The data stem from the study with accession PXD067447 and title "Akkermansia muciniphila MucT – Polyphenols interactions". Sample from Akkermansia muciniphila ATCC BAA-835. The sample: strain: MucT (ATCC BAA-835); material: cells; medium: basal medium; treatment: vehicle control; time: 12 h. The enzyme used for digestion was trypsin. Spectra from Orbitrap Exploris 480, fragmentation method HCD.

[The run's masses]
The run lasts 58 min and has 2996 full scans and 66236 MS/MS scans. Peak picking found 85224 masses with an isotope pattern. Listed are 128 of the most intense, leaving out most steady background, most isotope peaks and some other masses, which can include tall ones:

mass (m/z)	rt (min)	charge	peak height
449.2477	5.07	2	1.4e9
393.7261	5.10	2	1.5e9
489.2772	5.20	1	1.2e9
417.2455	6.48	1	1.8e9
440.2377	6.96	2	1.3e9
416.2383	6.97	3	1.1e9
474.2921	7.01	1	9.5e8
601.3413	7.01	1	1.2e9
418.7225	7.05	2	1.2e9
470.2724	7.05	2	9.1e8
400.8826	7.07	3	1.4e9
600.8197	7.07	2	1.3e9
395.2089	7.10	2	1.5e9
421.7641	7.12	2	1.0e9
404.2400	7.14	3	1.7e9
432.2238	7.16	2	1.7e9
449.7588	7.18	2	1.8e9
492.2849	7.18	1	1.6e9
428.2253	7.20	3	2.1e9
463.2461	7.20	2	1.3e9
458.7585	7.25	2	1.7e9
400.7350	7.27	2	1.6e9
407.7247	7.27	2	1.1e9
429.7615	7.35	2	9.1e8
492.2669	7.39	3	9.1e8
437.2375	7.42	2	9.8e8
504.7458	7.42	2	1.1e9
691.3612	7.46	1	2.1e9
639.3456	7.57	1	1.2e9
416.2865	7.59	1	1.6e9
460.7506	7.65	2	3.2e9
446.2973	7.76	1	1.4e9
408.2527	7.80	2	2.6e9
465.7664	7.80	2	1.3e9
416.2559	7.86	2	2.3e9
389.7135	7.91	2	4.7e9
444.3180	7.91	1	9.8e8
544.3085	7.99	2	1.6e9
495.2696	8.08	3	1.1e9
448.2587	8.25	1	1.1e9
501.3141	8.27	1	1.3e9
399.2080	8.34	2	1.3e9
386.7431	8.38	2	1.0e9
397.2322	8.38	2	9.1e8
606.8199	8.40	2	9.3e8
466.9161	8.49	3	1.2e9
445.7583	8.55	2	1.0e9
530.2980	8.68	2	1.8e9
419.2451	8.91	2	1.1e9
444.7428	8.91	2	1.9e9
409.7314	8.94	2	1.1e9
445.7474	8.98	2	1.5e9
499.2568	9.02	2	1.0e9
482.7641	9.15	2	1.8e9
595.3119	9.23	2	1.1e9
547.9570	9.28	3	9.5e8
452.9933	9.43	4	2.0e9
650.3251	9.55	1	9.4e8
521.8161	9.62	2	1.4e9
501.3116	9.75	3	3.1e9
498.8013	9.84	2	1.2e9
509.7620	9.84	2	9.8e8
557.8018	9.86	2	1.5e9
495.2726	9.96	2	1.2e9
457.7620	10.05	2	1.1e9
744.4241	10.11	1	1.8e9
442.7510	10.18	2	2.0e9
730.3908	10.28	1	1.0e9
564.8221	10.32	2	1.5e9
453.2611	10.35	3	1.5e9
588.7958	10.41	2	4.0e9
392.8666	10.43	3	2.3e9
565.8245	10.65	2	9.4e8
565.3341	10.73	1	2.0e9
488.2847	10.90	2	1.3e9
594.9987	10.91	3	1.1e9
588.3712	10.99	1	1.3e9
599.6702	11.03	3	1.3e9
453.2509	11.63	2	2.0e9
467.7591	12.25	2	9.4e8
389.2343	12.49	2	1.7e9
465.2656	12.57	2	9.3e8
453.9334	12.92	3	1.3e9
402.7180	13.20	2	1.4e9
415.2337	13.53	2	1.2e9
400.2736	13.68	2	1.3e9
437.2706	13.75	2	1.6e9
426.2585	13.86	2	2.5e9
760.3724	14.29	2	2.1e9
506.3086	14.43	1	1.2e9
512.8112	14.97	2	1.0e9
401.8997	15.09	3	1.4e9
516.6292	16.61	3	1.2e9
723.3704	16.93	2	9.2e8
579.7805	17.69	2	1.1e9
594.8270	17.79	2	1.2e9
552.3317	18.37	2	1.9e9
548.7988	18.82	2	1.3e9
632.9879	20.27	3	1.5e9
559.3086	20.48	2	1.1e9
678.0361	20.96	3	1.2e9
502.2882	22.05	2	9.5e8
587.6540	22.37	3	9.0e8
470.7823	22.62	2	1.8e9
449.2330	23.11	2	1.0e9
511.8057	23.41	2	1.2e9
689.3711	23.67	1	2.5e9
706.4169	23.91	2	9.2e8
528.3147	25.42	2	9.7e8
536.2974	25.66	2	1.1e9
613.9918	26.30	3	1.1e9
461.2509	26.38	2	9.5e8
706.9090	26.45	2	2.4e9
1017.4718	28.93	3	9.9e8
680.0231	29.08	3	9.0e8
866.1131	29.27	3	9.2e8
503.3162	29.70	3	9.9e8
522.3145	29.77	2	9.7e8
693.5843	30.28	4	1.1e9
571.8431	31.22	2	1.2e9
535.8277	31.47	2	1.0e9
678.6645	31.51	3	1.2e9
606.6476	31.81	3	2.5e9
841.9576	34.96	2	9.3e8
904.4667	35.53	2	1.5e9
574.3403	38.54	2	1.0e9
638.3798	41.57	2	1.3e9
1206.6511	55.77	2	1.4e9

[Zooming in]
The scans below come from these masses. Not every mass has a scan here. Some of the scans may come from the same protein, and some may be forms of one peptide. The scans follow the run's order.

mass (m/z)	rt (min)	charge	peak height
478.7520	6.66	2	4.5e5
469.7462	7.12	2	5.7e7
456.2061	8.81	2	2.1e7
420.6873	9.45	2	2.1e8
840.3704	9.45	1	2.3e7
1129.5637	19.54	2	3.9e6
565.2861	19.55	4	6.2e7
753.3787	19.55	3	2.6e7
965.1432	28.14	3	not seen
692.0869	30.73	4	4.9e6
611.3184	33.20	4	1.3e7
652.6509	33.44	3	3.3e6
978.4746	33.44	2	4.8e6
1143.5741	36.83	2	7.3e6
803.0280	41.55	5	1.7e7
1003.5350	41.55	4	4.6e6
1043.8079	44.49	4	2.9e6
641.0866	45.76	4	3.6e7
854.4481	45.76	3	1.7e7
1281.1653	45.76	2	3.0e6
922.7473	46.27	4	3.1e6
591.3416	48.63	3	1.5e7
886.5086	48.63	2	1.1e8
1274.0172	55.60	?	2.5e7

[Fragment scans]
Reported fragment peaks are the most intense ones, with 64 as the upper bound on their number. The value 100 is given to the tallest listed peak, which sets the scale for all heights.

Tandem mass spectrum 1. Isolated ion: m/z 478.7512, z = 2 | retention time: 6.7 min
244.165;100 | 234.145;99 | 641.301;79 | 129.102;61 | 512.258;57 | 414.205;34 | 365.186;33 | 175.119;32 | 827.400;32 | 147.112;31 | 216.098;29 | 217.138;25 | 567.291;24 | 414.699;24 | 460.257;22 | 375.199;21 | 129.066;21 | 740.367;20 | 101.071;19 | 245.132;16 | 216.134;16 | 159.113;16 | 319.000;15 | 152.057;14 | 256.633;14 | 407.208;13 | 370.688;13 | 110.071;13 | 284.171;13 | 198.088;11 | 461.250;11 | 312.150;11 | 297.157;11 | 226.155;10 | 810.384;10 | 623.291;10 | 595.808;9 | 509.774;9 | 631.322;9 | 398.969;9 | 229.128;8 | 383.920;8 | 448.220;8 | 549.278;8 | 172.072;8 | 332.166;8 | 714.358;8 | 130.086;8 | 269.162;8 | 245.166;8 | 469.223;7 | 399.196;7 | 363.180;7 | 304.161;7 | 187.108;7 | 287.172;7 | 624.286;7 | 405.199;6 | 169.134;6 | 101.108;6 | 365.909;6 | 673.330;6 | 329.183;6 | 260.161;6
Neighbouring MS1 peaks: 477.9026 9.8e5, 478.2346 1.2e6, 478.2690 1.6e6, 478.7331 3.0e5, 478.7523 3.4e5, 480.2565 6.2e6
Top hit: KNFPADHK (prob. 90%)
Source protein: Glycosyl hydrolase family 109 protein 1 (Amuc_0017, B2UL75)
Assignments:
101.108,a1
110.071,imm H
129.102,y1-H2O
130.086,y1-NH3
147.112,y1
284.171,y2
399.196,y3
414.699,y7^2
549.278,y5-H2O
567.291,y5
673.330,b6
714.358,y6
810.384,b7
Probably co-isolated: GASVEHAER, charge 2, m/z 478.23; its peaks: b2 129.066, y1 175.119, b3 216.098, y2 304.161, y3 375.199, y4 512.258, y5 641.301, y6 740.367, y7 827.400

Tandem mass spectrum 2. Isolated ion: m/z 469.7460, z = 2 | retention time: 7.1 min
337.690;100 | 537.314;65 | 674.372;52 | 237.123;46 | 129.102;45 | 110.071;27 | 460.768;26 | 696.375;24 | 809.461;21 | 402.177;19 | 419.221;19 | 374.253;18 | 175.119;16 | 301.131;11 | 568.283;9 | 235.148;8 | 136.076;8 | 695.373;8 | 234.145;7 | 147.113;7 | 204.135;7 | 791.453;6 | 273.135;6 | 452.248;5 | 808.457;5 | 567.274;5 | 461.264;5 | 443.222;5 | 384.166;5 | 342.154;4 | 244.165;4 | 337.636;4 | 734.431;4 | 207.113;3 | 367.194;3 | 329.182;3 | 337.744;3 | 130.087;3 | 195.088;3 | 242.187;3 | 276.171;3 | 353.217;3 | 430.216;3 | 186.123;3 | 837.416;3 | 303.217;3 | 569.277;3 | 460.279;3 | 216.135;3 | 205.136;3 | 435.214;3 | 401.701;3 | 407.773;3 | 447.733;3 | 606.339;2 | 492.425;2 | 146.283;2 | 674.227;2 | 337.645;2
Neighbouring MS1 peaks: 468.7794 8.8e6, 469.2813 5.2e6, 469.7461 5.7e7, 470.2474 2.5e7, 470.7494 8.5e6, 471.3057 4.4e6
Top hit: TYHYAKR (prob. 99%)
Source protein: Glycosyl hydrolase family 109 protein 1 (Amuc_0017, B2UL75)
Assignments:
110.071,imm H
136.076,imm Y
175.119,y1
237.123,a2
273.135,int(YH-CO)
301.131,int(YH)
303.217,y2
337.690,y5^2
374.253,y3
384.166,b3-H2O
402.177,b3
419.221,y6^2
537.314,y4
674.372,y5

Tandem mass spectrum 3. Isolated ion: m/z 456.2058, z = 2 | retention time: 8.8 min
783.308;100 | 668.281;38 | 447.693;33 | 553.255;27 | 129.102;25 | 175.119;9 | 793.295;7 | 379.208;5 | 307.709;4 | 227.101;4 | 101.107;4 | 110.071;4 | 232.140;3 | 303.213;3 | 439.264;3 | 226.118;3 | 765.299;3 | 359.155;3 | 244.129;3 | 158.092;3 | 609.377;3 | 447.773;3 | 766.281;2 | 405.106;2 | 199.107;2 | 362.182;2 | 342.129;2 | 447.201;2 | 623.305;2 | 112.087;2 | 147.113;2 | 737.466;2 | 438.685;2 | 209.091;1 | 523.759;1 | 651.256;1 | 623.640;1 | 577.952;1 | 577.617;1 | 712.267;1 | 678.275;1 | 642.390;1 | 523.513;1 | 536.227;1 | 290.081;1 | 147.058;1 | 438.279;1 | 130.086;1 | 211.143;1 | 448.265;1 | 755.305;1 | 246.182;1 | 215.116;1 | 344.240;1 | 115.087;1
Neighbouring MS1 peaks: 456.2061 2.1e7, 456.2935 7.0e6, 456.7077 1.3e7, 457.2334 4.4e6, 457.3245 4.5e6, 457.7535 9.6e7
Top hit: KDDC(pam)FGR (prob. 90%)
Source protein: Glycosyl hydrolase family 109 protein 1 (Amuc_0017, B2UL75)
Assignments:
101.107,a1
112.087,imm R-NH3
158.092,y1-NH3
175.119,y1
215.116,y2-NH3
226.118,b2-H2O
227.101,b2-NH3
232.140,y2
244.129,b2
290.081,int(DC(pam))
342.129,b3-NH3
359.155,b3
362.182,y3-NH3
379.208,y3
405.106,int(DDC(pam))
447.201,p-H2O^2
447.693,p-NH3^2
536.227,y4-NH3
553.255,y4
651.256,y5-NH3
668.281,y5
765.299,y6-H2O
766.281,y6-NH3
783.308,y6

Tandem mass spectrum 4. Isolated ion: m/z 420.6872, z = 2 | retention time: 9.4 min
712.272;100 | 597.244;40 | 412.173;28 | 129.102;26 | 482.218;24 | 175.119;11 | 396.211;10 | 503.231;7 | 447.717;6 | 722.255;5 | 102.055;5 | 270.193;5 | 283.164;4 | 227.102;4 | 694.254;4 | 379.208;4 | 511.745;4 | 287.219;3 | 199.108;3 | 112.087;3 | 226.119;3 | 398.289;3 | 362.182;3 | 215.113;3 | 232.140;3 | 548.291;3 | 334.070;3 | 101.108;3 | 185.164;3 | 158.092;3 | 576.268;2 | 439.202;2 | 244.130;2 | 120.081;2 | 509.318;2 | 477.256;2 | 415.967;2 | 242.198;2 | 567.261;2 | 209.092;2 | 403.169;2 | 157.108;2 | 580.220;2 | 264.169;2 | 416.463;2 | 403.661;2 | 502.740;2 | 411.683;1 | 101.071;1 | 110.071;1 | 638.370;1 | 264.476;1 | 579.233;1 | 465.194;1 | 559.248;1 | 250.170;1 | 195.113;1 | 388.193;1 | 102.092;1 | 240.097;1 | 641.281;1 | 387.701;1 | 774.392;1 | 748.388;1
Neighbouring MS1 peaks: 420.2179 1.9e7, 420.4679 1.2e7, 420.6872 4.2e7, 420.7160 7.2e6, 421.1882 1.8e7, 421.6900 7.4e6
Relative to scan 3, the neutral mass is about 71.04 Da lighter. Shared peaks include scan 3's b2, y1, y2 and y3. Shifted by that mass: that scan's y4 to 482.218, y5 to 597.244, y6 to 712.272.
Top hit: KDDCFGR (prob. 99%)
Source protein: Glycosyl hydrolase family 109 protein 1 (Amuc_0017, B2UL75)
Assignments:
101.108,a1
112.087,imm R-NH3
120.081,imm F
157.108,y1-H2O
158.092,y1-NH3
175.119,y1
215.113,y2-NH3
226.119,b2-H2O
227.102,b2-NH3
232.140,y2
244.130,b2
334.070,int(DDC)
362.182,y3-NH3
379.208,y3
411.683,p-H2O^2
412.173,p-NH3^2
465.194,y4-NH3
482.218,y4
579.233,y5-H2O
580.220,y5-NH3
597.244,y5
694.254,y6-H2O
712.272,y6

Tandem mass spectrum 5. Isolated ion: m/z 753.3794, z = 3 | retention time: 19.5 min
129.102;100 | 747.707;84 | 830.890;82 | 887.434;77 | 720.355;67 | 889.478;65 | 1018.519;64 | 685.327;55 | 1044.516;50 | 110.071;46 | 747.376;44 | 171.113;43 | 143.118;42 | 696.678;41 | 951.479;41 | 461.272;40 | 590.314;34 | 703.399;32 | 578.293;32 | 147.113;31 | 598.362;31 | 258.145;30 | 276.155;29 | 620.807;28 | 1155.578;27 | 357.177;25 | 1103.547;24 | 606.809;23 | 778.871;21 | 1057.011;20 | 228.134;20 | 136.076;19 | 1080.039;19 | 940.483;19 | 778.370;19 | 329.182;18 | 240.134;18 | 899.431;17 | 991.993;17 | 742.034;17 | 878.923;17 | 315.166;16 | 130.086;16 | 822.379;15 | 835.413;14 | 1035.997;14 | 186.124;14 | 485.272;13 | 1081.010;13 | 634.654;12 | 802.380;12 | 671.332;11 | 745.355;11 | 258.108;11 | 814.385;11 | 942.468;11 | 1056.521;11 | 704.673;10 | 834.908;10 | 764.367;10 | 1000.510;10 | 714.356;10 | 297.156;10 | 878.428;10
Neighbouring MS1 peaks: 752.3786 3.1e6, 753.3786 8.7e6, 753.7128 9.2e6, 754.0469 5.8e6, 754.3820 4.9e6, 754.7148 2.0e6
Top hit: VAGEKLGNGNYHEWIEGKEK (prob. 99%)
Source protein: Glycosyl hydrolase family 109 protein 1 (Amuc_0017, B2UL75)
Assignments:
110.071,imm H
129.102,y1-H2O
130.086,y1-NH3
136.076,imm Y
143.118,a2
147.113,y1
171.113,b2
186.124,int(GK)
228.134,b3
258.108,int(AGE)
258.145,y2-H2O
276.155,y2
297.156,int(GEK-H2O)
315.166,int(GEK)
329.182,a4
357.177,b4
461.272,y4
485.272,b5
578.293,y9^2
590.314,y5
598.362,b6
620.807,b12^2
685.327,b13^2
696.678,y18^3
703.399,y6
720.355,y19^3
745.355,y12^2
747.376,p-H2O^3
747.707,p-NH3^3
778.370,b14^2
778.871,b14^2 iso1
802.380,y13^2
822.379,y14-NH3^2
830.890,y14^2
834.908,b15^2
835.413,b15^2 iso1
878.428,y15-H2O^2
878.923,y15-NH3^2
887.434,y15^2
889.478,y7
899.431,b16^2
940.483,b10
942.468,y16-H2O^2
951.479,y16^2
991.993,b18^2
1000.510,y8-H2O
1018.519,y8
1035.997,y18-NH3^2
1044.516,y18^2
1080.039,y19^2
1103.547,b11
1155.578,y9

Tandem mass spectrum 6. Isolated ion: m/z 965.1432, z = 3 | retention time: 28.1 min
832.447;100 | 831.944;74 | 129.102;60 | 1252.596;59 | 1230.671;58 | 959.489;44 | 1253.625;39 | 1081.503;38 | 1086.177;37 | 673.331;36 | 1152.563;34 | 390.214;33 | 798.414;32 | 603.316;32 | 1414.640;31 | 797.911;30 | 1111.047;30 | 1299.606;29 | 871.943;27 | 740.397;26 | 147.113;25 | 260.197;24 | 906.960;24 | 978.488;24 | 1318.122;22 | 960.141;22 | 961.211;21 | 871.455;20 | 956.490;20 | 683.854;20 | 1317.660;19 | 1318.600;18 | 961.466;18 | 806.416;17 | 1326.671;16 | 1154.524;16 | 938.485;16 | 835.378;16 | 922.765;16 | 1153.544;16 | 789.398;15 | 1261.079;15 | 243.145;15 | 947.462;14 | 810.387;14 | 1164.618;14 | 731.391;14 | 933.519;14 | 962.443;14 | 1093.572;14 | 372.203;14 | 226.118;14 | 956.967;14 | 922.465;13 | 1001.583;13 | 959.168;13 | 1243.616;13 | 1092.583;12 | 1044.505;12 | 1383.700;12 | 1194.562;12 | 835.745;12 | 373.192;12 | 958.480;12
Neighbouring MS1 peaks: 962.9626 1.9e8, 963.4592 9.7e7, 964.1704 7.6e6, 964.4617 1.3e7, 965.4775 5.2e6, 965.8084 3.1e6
Against scan 1, this peptide measures about 1936.92 Da heavier. Recurring here: that scan's b6, b7 and y1.
Top hit: KNFPADHKWNKLDFACGDMNTSIIK (prob. 99%)
Source protein: Glycosyl hydrolase family 109 protein 1 (Amuc_0017, B2UL75)
Assignments:
129.102,y1-H2O
147.113,y1
226.118,b2-NH3
243.145,b2
260.197,y2
372.203,b3-H2O
373.192,b3-NH3
390.214,b3
673.331,b6
683.854,b11^2
731.391,b12-H2O^2
740.397,b12^2
789.398,b13-NH3^2
797.911,b13^2
798.414,b13^2 iso1
810.387,b7
906.960,b15^2
938.485,b8
961.466,y9-NH3
978.488,y9
1081.503,y10
1111.047,y19^2
1252.596,y22^2
1261.079,b22^2
1299.606,y12
1414.640,y13

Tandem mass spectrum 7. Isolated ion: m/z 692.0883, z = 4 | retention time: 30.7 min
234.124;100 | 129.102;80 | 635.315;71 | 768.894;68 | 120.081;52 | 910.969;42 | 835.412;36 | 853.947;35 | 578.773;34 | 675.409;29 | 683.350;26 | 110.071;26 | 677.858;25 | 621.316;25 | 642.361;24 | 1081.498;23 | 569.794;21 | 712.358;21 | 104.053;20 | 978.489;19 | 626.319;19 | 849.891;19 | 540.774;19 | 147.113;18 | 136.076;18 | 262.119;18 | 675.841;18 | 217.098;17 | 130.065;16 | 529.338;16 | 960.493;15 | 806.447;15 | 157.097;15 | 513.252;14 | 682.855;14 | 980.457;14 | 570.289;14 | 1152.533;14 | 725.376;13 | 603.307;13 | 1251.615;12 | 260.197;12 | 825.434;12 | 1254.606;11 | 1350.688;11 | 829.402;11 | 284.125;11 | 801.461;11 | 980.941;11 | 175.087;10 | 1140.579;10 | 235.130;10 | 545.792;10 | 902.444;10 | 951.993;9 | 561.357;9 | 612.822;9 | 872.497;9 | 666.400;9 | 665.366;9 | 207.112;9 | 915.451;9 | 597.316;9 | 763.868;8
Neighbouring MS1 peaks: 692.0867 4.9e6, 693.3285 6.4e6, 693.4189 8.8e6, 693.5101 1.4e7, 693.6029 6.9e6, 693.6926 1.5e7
Compared with scan 6, the neutral mass is about 128.08 Da lighter. Recurring here: that scan's y1, y2, y9 and y10.
Top hit: NFPADHKWNKLDFACGDMNTSIIK (prob. 90%)
Source protein: Glycosyl hydrolase family 109 protein 1 (Amuc_0017, B2UL75)
Assignments:
104.053,imm M
110.071,imm H
120.081,imm F
129.102,y1-H2O
147.113,y1
234.124,a2
260.197,y2
262.119,b2
284.125,int(PAD)
561.357,y5
675.409,y6
806.447,y7
835.412,y22^3
960.493,y9-H2O
978.489,y9
980.457,b17^2
1081.498,y10
1152.533,y11

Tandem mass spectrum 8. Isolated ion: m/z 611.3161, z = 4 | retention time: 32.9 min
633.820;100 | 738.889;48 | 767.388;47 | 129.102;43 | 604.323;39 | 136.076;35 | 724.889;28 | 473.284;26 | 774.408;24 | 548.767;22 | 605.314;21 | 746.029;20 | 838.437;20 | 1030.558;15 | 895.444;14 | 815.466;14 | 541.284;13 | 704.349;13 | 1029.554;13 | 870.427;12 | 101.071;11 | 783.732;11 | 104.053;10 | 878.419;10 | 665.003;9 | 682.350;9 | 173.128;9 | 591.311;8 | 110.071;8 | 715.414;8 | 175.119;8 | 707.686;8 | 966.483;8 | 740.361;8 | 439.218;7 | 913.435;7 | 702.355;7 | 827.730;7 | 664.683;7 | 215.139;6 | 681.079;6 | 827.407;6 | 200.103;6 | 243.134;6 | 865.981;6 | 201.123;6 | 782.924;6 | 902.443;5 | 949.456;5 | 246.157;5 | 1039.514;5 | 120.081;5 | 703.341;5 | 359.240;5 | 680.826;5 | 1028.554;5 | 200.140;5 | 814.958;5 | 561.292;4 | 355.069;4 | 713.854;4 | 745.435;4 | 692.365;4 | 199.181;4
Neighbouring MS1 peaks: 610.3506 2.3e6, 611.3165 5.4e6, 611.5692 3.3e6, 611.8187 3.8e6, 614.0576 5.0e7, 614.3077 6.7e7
Top hit: RNGNVYPTHGLGPIAQYMNLAR (prob. 99%)
Source protein: Glycosyl hydrolase family 109 protein 1 (Amuc_0017, B2UL75)
Assignments:
101.071,imm Q
104.053,imm M
110.071,imm H
136.076,imm Y
175.119,y1
200.103,int(AQ)
246.157,y2
359.240,y3
473.284,y4
541.284,b5
548.767,b10^2
604.323,y5
605.314,b11^2
633.820,b12^2
682.350,b13^2
704.349,b6
738.889,b14^2
767.388,y6
774.408,b15^2
838.437,b16^2
878.419,y7-NH3
895.444,y7
902.443,b8
949.456,y8-NH3
966.483,y8
1039.514,b9

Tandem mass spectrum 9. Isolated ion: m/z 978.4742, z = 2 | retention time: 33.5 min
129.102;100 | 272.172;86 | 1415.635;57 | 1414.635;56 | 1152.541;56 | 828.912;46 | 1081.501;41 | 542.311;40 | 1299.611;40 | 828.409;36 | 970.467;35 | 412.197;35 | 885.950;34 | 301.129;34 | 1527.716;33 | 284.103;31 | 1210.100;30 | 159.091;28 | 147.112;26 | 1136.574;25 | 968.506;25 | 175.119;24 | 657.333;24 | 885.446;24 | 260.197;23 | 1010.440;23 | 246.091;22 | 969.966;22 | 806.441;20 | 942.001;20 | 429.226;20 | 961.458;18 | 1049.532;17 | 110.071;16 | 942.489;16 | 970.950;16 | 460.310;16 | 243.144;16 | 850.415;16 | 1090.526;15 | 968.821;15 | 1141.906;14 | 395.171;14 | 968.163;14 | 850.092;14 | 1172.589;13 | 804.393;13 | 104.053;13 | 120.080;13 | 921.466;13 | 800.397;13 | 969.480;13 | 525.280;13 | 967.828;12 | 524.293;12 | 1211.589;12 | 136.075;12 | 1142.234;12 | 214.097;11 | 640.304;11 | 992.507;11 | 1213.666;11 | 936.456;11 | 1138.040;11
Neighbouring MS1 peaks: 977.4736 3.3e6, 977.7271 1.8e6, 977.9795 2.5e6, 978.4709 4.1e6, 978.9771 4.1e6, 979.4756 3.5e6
Against scan 7, the neutral mass is about 809.39 Da lighter. The peaks in common include scan 7's y1, y2, y7, y10 and y11.
Top hit: WNKLDFACGDMNTSIIK (prob. 99%)
Source protein: Glycosyl hydrolase family 109 protein 1 (Amuc_0017, B2UL75)
Assignments:
104.053,imm M
120.080,imm F
129.102,y1-H2O
147.112,y1
159.091,imm W
243.144,int(NK)
246.091,int(MN)
260.197,y2
284.103,b2-NH3
301.129,b2
412.197,b3-NH3
429.226,b3
460.310,y4
524.293,b4-H2O
525.280,b4-NH3
542.311,b4
640.304,b5-NH3
657.333,b5
804.393,b6
806.441,y7
828.409,y15^2
828.912,y15^2 iso1
885.446,y16^2
885.950,y16^2 iso1
921.466,y8
961.458,y9-NH3
969.480,p-H2O^2
969.966,p-NH3^2
970.467,p-NH3^2 iso1
1081.501,y10
1152.541,y11
1299.611,y12
1414.635,y13
1415.635,y13 iso1
1527.716,y14

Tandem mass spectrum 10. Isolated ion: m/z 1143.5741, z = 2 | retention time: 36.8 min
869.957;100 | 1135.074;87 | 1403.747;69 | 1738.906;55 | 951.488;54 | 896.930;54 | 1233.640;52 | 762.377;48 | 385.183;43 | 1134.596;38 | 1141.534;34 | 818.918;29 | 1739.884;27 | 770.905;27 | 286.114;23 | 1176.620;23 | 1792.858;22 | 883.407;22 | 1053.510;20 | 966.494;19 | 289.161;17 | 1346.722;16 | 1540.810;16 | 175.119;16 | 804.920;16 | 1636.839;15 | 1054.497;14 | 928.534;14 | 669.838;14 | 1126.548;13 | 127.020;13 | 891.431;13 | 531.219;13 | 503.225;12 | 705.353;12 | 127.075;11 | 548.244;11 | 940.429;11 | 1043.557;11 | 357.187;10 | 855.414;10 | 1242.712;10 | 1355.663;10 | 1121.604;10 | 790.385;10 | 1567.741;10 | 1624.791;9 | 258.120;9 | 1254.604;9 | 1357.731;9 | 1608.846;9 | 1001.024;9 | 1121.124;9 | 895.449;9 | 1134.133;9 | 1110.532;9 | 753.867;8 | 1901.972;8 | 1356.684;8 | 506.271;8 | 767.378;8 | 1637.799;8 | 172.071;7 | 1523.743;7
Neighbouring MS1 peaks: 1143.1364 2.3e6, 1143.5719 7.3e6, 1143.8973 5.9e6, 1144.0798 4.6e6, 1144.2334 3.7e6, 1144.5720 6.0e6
Against scan 8, this peptide measures about 156.10 Da lighter. The peaks in common include that scan's y1 and y7. Shifted by that mass: that scan's b5 to 385.183 (b4 here), b6 to 548.244 (b5 here), b9 to 883.407 (b8 here).
Top hit: NGNVYPTHGLGPIAQYMNLAR (prob. 99%)
Source protein: Glycosyl hydrolase family 109 protein 1 (Amuc_0017, B2UL75)
Assignments:
172.071,b2
175.119,y1
258.120,a3
286.114,b3
357.187,a4
385.183,b4
506.271,int(PTHGL)
531.219,b5-NH3
548.244,b5
770.905,y14^2
855.414,a8
869.957,y16^2
883.407,b8
895.449,y7
940.429,b9
951.488,y17^2
1001.024,y18^2
1053.510,b10
1110.532,b11
1135.074,p-NH3^2
1176.620,y10
1233.640,y11
1346.722,y12
1403.747,y13
1540.810,y14
1738.906,y16
1901.972,y17

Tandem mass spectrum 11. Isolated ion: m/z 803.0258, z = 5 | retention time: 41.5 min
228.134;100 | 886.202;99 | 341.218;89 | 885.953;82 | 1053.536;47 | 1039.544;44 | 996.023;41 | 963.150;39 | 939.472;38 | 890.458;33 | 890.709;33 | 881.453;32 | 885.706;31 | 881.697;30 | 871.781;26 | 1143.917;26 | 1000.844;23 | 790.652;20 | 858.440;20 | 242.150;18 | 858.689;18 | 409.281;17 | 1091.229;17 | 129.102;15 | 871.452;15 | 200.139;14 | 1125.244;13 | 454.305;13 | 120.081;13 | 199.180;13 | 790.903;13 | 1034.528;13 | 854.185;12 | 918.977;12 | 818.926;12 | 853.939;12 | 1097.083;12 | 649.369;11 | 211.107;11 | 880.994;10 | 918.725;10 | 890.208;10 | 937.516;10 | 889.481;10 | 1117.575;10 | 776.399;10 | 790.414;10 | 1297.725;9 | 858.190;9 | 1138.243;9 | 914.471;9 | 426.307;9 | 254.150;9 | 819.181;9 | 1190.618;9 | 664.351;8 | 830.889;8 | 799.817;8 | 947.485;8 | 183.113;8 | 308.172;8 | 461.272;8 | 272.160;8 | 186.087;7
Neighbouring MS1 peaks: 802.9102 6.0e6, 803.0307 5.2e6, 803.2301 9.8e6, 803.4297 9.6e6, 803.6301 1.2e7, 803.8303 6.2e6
Against scan 5, this peptide measures about 1752.98 Da heavier. Recurring here: scan 5's y4, y7 and y14^2.
Top hit: LNLIQGTLGTLAGFPTRVAGEKLGNGNYHEWIEGKEK (prob. 90%)
Source protein: Glycosyl hydrolase family 109 protein 1 (Amuc_0017, B2UL75)
Assignments:
120.081,imm F
129.102,y1-H2O
200.139,a2
211.107,b2-NH3
228.134,b2
242.150,int(LAG)
254.150,int(GTL-H2O)
272.160,int(GTL)
341.218,b3
426.307,a4
454.305,b4
461.272,y4
830.889,y14^2
871.452,y23^3
871.781,y23^3 iso1
889.481,y7
939.472,y25^3
963.150,y26^3
1000.844,y27^3
1034.528,y28^3
1053.536,y29^3
1091.229,y30^3
1143.917,y32^3

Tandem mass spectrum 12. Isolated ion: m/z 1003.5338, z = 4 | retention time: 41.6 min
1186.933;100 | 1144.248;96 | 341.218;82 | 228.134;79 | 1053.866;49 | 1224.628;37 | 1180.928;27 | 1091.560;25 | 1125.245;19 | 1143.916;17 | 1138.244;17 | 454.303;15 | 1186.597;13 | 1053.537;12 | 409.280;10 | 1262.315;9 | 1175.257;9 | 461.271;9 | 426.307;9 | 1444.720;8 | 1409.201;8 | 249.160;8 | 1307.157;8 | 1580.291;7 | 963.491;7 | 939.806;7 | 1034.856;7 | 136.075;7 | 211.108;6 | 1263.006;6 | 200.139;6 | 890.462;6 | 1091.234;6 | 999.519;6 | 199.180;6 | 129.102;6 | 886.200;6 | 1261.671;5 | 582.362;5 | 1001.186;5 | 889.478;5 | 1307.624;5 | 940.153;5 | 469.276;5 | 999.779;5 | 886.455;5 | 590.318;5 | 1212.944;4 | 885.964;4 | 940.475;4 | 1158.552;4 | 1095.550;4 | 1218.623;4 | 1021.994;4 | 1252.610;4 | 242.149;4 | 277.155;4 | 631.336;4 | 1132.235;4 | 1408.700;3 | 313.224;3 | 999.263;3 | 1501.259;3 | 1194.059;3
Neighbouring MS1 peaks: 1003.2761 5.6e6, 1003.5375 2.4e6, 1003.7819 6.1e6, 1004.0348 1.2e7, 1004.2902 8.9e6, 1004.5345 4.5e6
Same neutral mass as scan 11, in a different charge state and at about the same time. Recurring here: that scan's b2, b3, b4, y4, y7, y29^3, y30^3 and y32^3.
Top hit: LNLIQGTLGTLAGFPTRVAGEKLGNGNYHEWIEGKEK (prob. 90%)
Source protein: Glycosyl hydrolase family 109 protein 1 (Amuc_0017, B2UL75)
Assignments:
129.102,y1-H2O
136.075,imm Y
200.139,a2
211.108,b2-NH3
228.134,b2
242.149,int(LAG)
313.224,a3
341.218,b3
426.307,a4
454.303,b4
461.271,y4
469.276,int(NLIQ)
582.362,b5
590.318,y5
889.478,y7
1053.537,y29^3
1091.234,y30^3
1143.916,y32^3
1186.597,y33^3
1408.700,y25^2
1409.201,y25^2 iso1

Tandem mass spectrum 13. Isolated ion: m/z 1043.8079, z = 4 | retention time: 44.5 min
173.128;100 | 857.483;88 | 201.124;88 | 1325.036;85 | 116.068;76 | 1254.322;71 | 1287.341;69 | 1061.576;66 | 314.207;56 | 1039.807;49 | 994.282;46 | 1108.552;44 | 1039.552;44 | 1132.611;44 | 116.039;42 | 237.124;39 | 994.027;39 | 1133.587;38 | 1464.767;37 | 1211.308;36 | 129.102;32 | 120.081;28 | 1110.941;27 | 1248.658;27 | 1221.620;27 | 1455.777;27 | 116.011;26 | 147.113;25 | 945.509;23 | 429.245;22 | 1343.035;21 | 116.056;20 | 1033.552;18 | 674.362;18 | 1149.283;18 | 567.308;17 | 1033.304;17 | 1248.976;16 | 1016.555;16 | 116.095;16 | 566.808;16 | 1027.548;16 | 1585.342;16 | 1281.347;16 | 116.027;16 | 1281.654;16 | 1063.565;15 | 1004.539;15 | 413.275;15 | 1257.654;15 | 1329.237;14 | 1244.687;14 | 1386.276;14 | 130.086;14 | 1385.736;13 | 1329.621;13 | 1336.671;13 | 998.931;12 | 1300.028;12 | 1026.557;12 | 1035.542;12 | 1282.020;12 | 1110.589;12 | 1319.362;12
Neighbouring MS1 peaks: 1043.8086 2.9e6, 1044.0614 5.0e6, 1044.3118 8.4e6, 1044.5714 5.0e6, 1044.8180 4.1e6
Top hit: TVLVEWDETSPRPYSRLNLIQGTLGTLAGFPTRVAGEK (prob. 60%)
Source protein: Glycosyl hydrolase family 109 protein 1 (Amuc_0017, B2UL75), if the peptide is right
Assignments:
120.081,imm F
129.102,y1-H2O
130.086,y1-NH3
147.113,y1
173.128,a2
201.124,b2
314.207,b3
413.275,b4
429.245,y8^2
566.808,y11^2
567.308,y11^2 iso1
857.483,y8
1039.552,p-NH3^4
1039.807,p-NH3^4 iso1
1061.576,y10
1132.611,y11

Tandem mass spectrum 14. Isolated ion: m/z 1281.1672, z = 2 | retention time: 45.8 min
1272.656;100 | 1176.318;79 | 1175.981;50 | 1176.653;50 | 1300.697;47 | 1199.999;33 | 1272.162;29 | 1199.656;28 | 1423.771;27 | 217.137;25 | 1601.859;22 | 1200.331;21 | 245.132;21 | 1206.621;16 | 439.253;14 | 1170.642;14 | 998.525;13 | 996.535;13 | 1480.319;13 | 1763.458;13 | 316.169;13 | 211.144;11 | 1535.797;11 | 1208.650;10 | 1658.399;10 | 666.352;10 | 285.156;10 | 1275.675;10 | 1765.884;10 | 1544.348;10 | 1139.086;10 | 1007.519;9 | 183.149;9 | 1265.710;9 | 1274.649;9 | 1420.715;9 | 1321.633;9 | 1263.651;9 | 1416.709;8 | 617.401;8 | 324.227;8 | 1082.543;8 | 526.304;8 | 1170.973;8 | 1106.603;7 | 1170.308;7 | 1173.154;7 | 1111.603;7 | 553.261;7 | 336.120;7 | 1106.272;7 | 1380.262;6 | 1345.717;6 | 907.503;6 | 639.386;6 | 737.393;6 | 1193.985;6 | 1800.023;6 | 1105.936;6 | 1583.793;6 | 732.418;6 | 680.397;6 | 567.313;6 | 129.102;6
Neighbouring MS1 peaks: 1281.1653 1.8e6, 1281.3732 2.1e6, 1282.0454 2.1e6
Top hit: QGVIGDLLYGEAAYIHELRGQMK (prob. 90%)
Source protein: Glycosyl hydrolase family 109 protein 1 (Amuc_0017, B2UL75)
Assignments:
129.102,y1-H2O
285.156,b3
553.261,b6-NH3
666.352,b7-NH3
732.418,y6
996.535,y17^2
998.525,y8
1082.543,y19^2
1111.603,y9
1139.086,y20^2
1272.162,p-H2O^2
1272.656,p-NH3^2
1274.649,y10
1345.717,y11
1765.884,y15
Probably co-isolated: MIAPIIDQLSTELAGKIKVGKVDVDANNGLAATYGVR, charge 3, m/z 1281.04; its peaks: b2 245.132, b3 316.169, b5 526.304, b6 639.386, y7 737.393, y9 907.503, y12 1206.621, y14 1420.715

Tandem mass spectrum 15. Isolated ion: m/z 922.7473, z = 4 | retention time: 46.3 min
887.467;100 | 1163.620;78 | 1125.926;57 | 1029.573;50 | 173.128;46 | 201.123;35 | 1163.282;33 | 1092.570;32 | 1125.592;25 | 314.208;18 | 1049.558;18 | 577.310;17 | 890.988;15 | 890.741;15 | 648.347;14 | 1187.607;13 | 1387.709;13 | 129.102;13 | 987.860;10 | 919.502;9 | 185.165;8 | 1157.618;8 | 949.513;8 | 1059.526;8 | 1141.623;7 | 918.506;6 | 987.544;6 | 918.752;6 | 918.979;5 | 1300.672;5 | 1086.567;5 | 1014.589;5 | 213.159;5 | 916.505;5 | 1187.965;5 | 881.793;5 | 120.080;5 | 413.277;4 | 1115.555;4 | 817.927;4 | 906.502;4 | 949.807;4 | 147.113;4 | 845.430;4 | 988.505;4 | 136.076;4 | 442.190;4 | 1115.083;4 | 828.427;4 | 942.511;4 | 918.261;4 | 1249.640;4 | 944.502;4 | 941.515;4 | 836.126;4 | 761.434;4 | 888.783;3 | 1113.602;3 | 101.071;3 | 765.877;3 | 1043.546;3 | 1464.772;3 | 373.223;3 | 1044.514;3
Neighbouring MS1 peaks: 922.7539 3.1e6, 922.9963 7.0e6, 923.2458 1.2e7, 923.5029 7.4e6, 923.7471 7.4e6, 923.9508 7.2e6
Top hit: TVLVEWDETSPRPYSRLNLIQGTLGTLAGFPTR (prob. 90%)
Source protein: Glycosyl hydrolase family 109 protein 1 (Amuc_0017, B2UL75)
Assignments:
101.071,imm Q
120.080,imm F
136.076,imm Y
173.128,a2
201.123,b2
314.208,b3
373.223,y3
413.277,b4
577.310,y5
648.347,y6
761.434,y7
919.502,y9
987.544,y27^3
1014.589,y10-H2O
1049.558,y28^3
1092.570,y29^3
1125.592,y30^3
1125.926,y30^3 iso1
1163.282,y31^3
1163.620,y31^3 iso1
1249.640,b21^2

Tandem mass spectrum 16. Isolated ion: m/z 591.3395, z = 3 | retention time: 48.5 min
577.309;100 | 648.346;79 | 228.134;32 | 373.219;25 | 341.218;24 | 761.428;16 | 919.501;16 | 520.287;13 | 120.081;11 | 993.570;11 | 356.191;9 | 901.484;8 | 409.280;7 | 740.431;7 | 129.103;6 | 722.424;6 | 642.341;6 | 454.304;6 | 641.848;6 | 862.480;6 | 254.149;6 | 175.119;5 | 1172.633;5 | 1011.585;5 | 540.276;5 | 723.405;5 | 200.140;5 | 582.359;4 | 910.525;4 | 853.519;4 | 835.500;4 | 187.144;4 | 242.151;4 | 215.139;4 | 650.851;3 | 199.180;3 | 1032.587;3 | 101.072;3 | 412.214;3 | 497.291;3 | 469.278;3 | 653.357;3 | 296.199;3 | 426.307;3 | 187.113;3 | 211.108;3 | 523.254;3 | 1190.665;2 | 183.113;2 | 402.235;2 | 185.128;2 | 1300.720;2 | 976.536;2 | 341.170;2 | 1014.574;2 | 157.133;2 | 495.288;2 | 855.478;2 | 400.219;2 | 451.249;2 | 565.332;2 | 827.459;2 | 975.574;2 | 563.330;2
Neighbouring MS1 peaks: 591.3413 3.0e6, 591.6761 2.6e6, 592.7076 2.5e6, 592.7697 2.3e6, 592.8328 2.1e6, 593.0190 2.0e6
Against scan 15, the neutral mass is about 1915.96 Da lighter. Recurring here: that scan's y3, y5, y6, y7 and y9.
Top hit: LNLIQGTLGTLAGFPTR (prob. 99%)
Source protein: Glycosyl hydrolase family 109 protein 1 (Amuc_0017, B2UL75)
Assignments:
101.072,imm Q
120.081,imm F
157.133,int(LA-CO)
175.119,y1
185.128,int(LA)
187.113,y3^2
187.144,int(TL-CO)
200.140,a2
211.108,b2-NH3
215.139,int(TL)
228.134,b2
242.151,int(IQ)
341.218,b3
356.191,y3-NH3
373.219,y3
400.219,int(IQGT)
426.307,a4
451.249,y9-H2O^2
454.304,b4
469.278,int(NLIQ)
520.287,y4
565.332,b5-NH3
577.309,y5
582.359,b5
648.346,y6
650.851,y13-H2O^2
722.424,b7-H2O
723.405,b7-NH3
740.431,b7
761.428,y7
835.500,b8-H2O
853.519,b8
862.480,y8
901.484,y9-H2O
919.501,y9
993.570,b10-H2O
1011.585,b10
1014.574,y10-H2O
1032.587,y10
1172.633,y12-H2O
1190.665,y12

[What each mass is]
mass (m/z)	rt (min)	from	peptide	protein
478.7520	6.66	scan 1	KNFPADHK	Amuc_0017
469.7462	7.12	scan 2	TYHYAKR	Amuc_0017
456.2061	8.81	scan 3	KDDC(pam)FGR	Amuc_0017
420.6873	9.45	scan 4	KDDCFGR	Amuc_0017
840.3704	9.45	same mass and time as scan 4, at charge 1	KDDCFGR	Amuc_0017
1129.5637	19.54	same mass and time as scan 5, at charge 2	VAGEKLGNGNYHEWIEGKEK	Amuc_0017
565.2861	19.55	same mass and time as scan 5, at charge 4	VAGEKLGNGNYHEWIEGKEK	Amuc_0017
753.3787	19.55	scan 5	VAGEKLGNGNYHEWIEGKEK	Amuc_0017
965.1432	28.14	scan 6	KNFPADHKWNKLDFACGDMNTSIIK	Amuc_0017
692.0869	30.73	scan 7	NFPADHKWNKLDFACGDMNTSIIK	Amuc_0017
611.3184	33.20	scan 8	RNGNVYPTHGLGPIAQYMNLAR	Amuc_0017
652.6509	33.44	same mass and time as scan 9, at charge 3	WNKLDFACGDMNTSIIK	Amuc_0017
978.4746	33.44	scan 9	WNKLDFACGDMNTSIIK	Amuc_0017
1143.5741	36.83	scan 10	NGNVYPTHGLGPIAQYMNLAR	Amuc_0017
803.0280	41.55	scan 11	LNLIQGTLGTLAGFPTRVAGEKLGNGNYHEWIEGKEK	Amuc_0017
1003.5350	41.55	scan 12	LNLIQGTLGTLAGFPTRVAGEKLGNGNYHEWIEGKEK	Amuc_0017
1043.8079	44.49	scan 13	TVLVEWDETSPRPYSRLNLIQGTLGTLAGFPTRVAGEK (uncertain)	Amuc_0017, if the peptide is right
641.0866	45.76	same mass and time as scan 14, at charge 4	QGVIGDLLYGEAAYIHELRGQMK	Amuc_0017
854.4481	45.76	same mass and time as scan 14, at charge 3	QGVIGDLLYGEAAYIHELRGQMK	Amuc_0017
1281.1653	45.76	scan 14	QGVIGDLLYGEAAYIHELRGQMK	Amuc_0017
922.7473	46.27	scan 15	TVLVEWDETSPRPYSRLNLIQGTLGTLAGFPTR	Amuc_0017
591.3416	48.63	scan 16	LNLIQGTLGTLAGFPTR	Amuc_0017
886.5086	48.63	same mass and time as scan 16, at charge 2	LNLIQGTLGTLAGFPTR	Amuc_0017
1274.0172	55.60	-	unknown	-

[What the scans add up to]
- Scans 1, 2, 3, 4, 5, 6, 7, 8, 9, 10, 11, 12, 14, 15 and 16: 13 peptides of Glycosyl hydrolase family 109 protein 1 (Amuc_0017, B2UL75). These scans cover residues 220-242, 253-287, 304-328 and 334-386 of its 481 residues. Scan 13 may belong here too.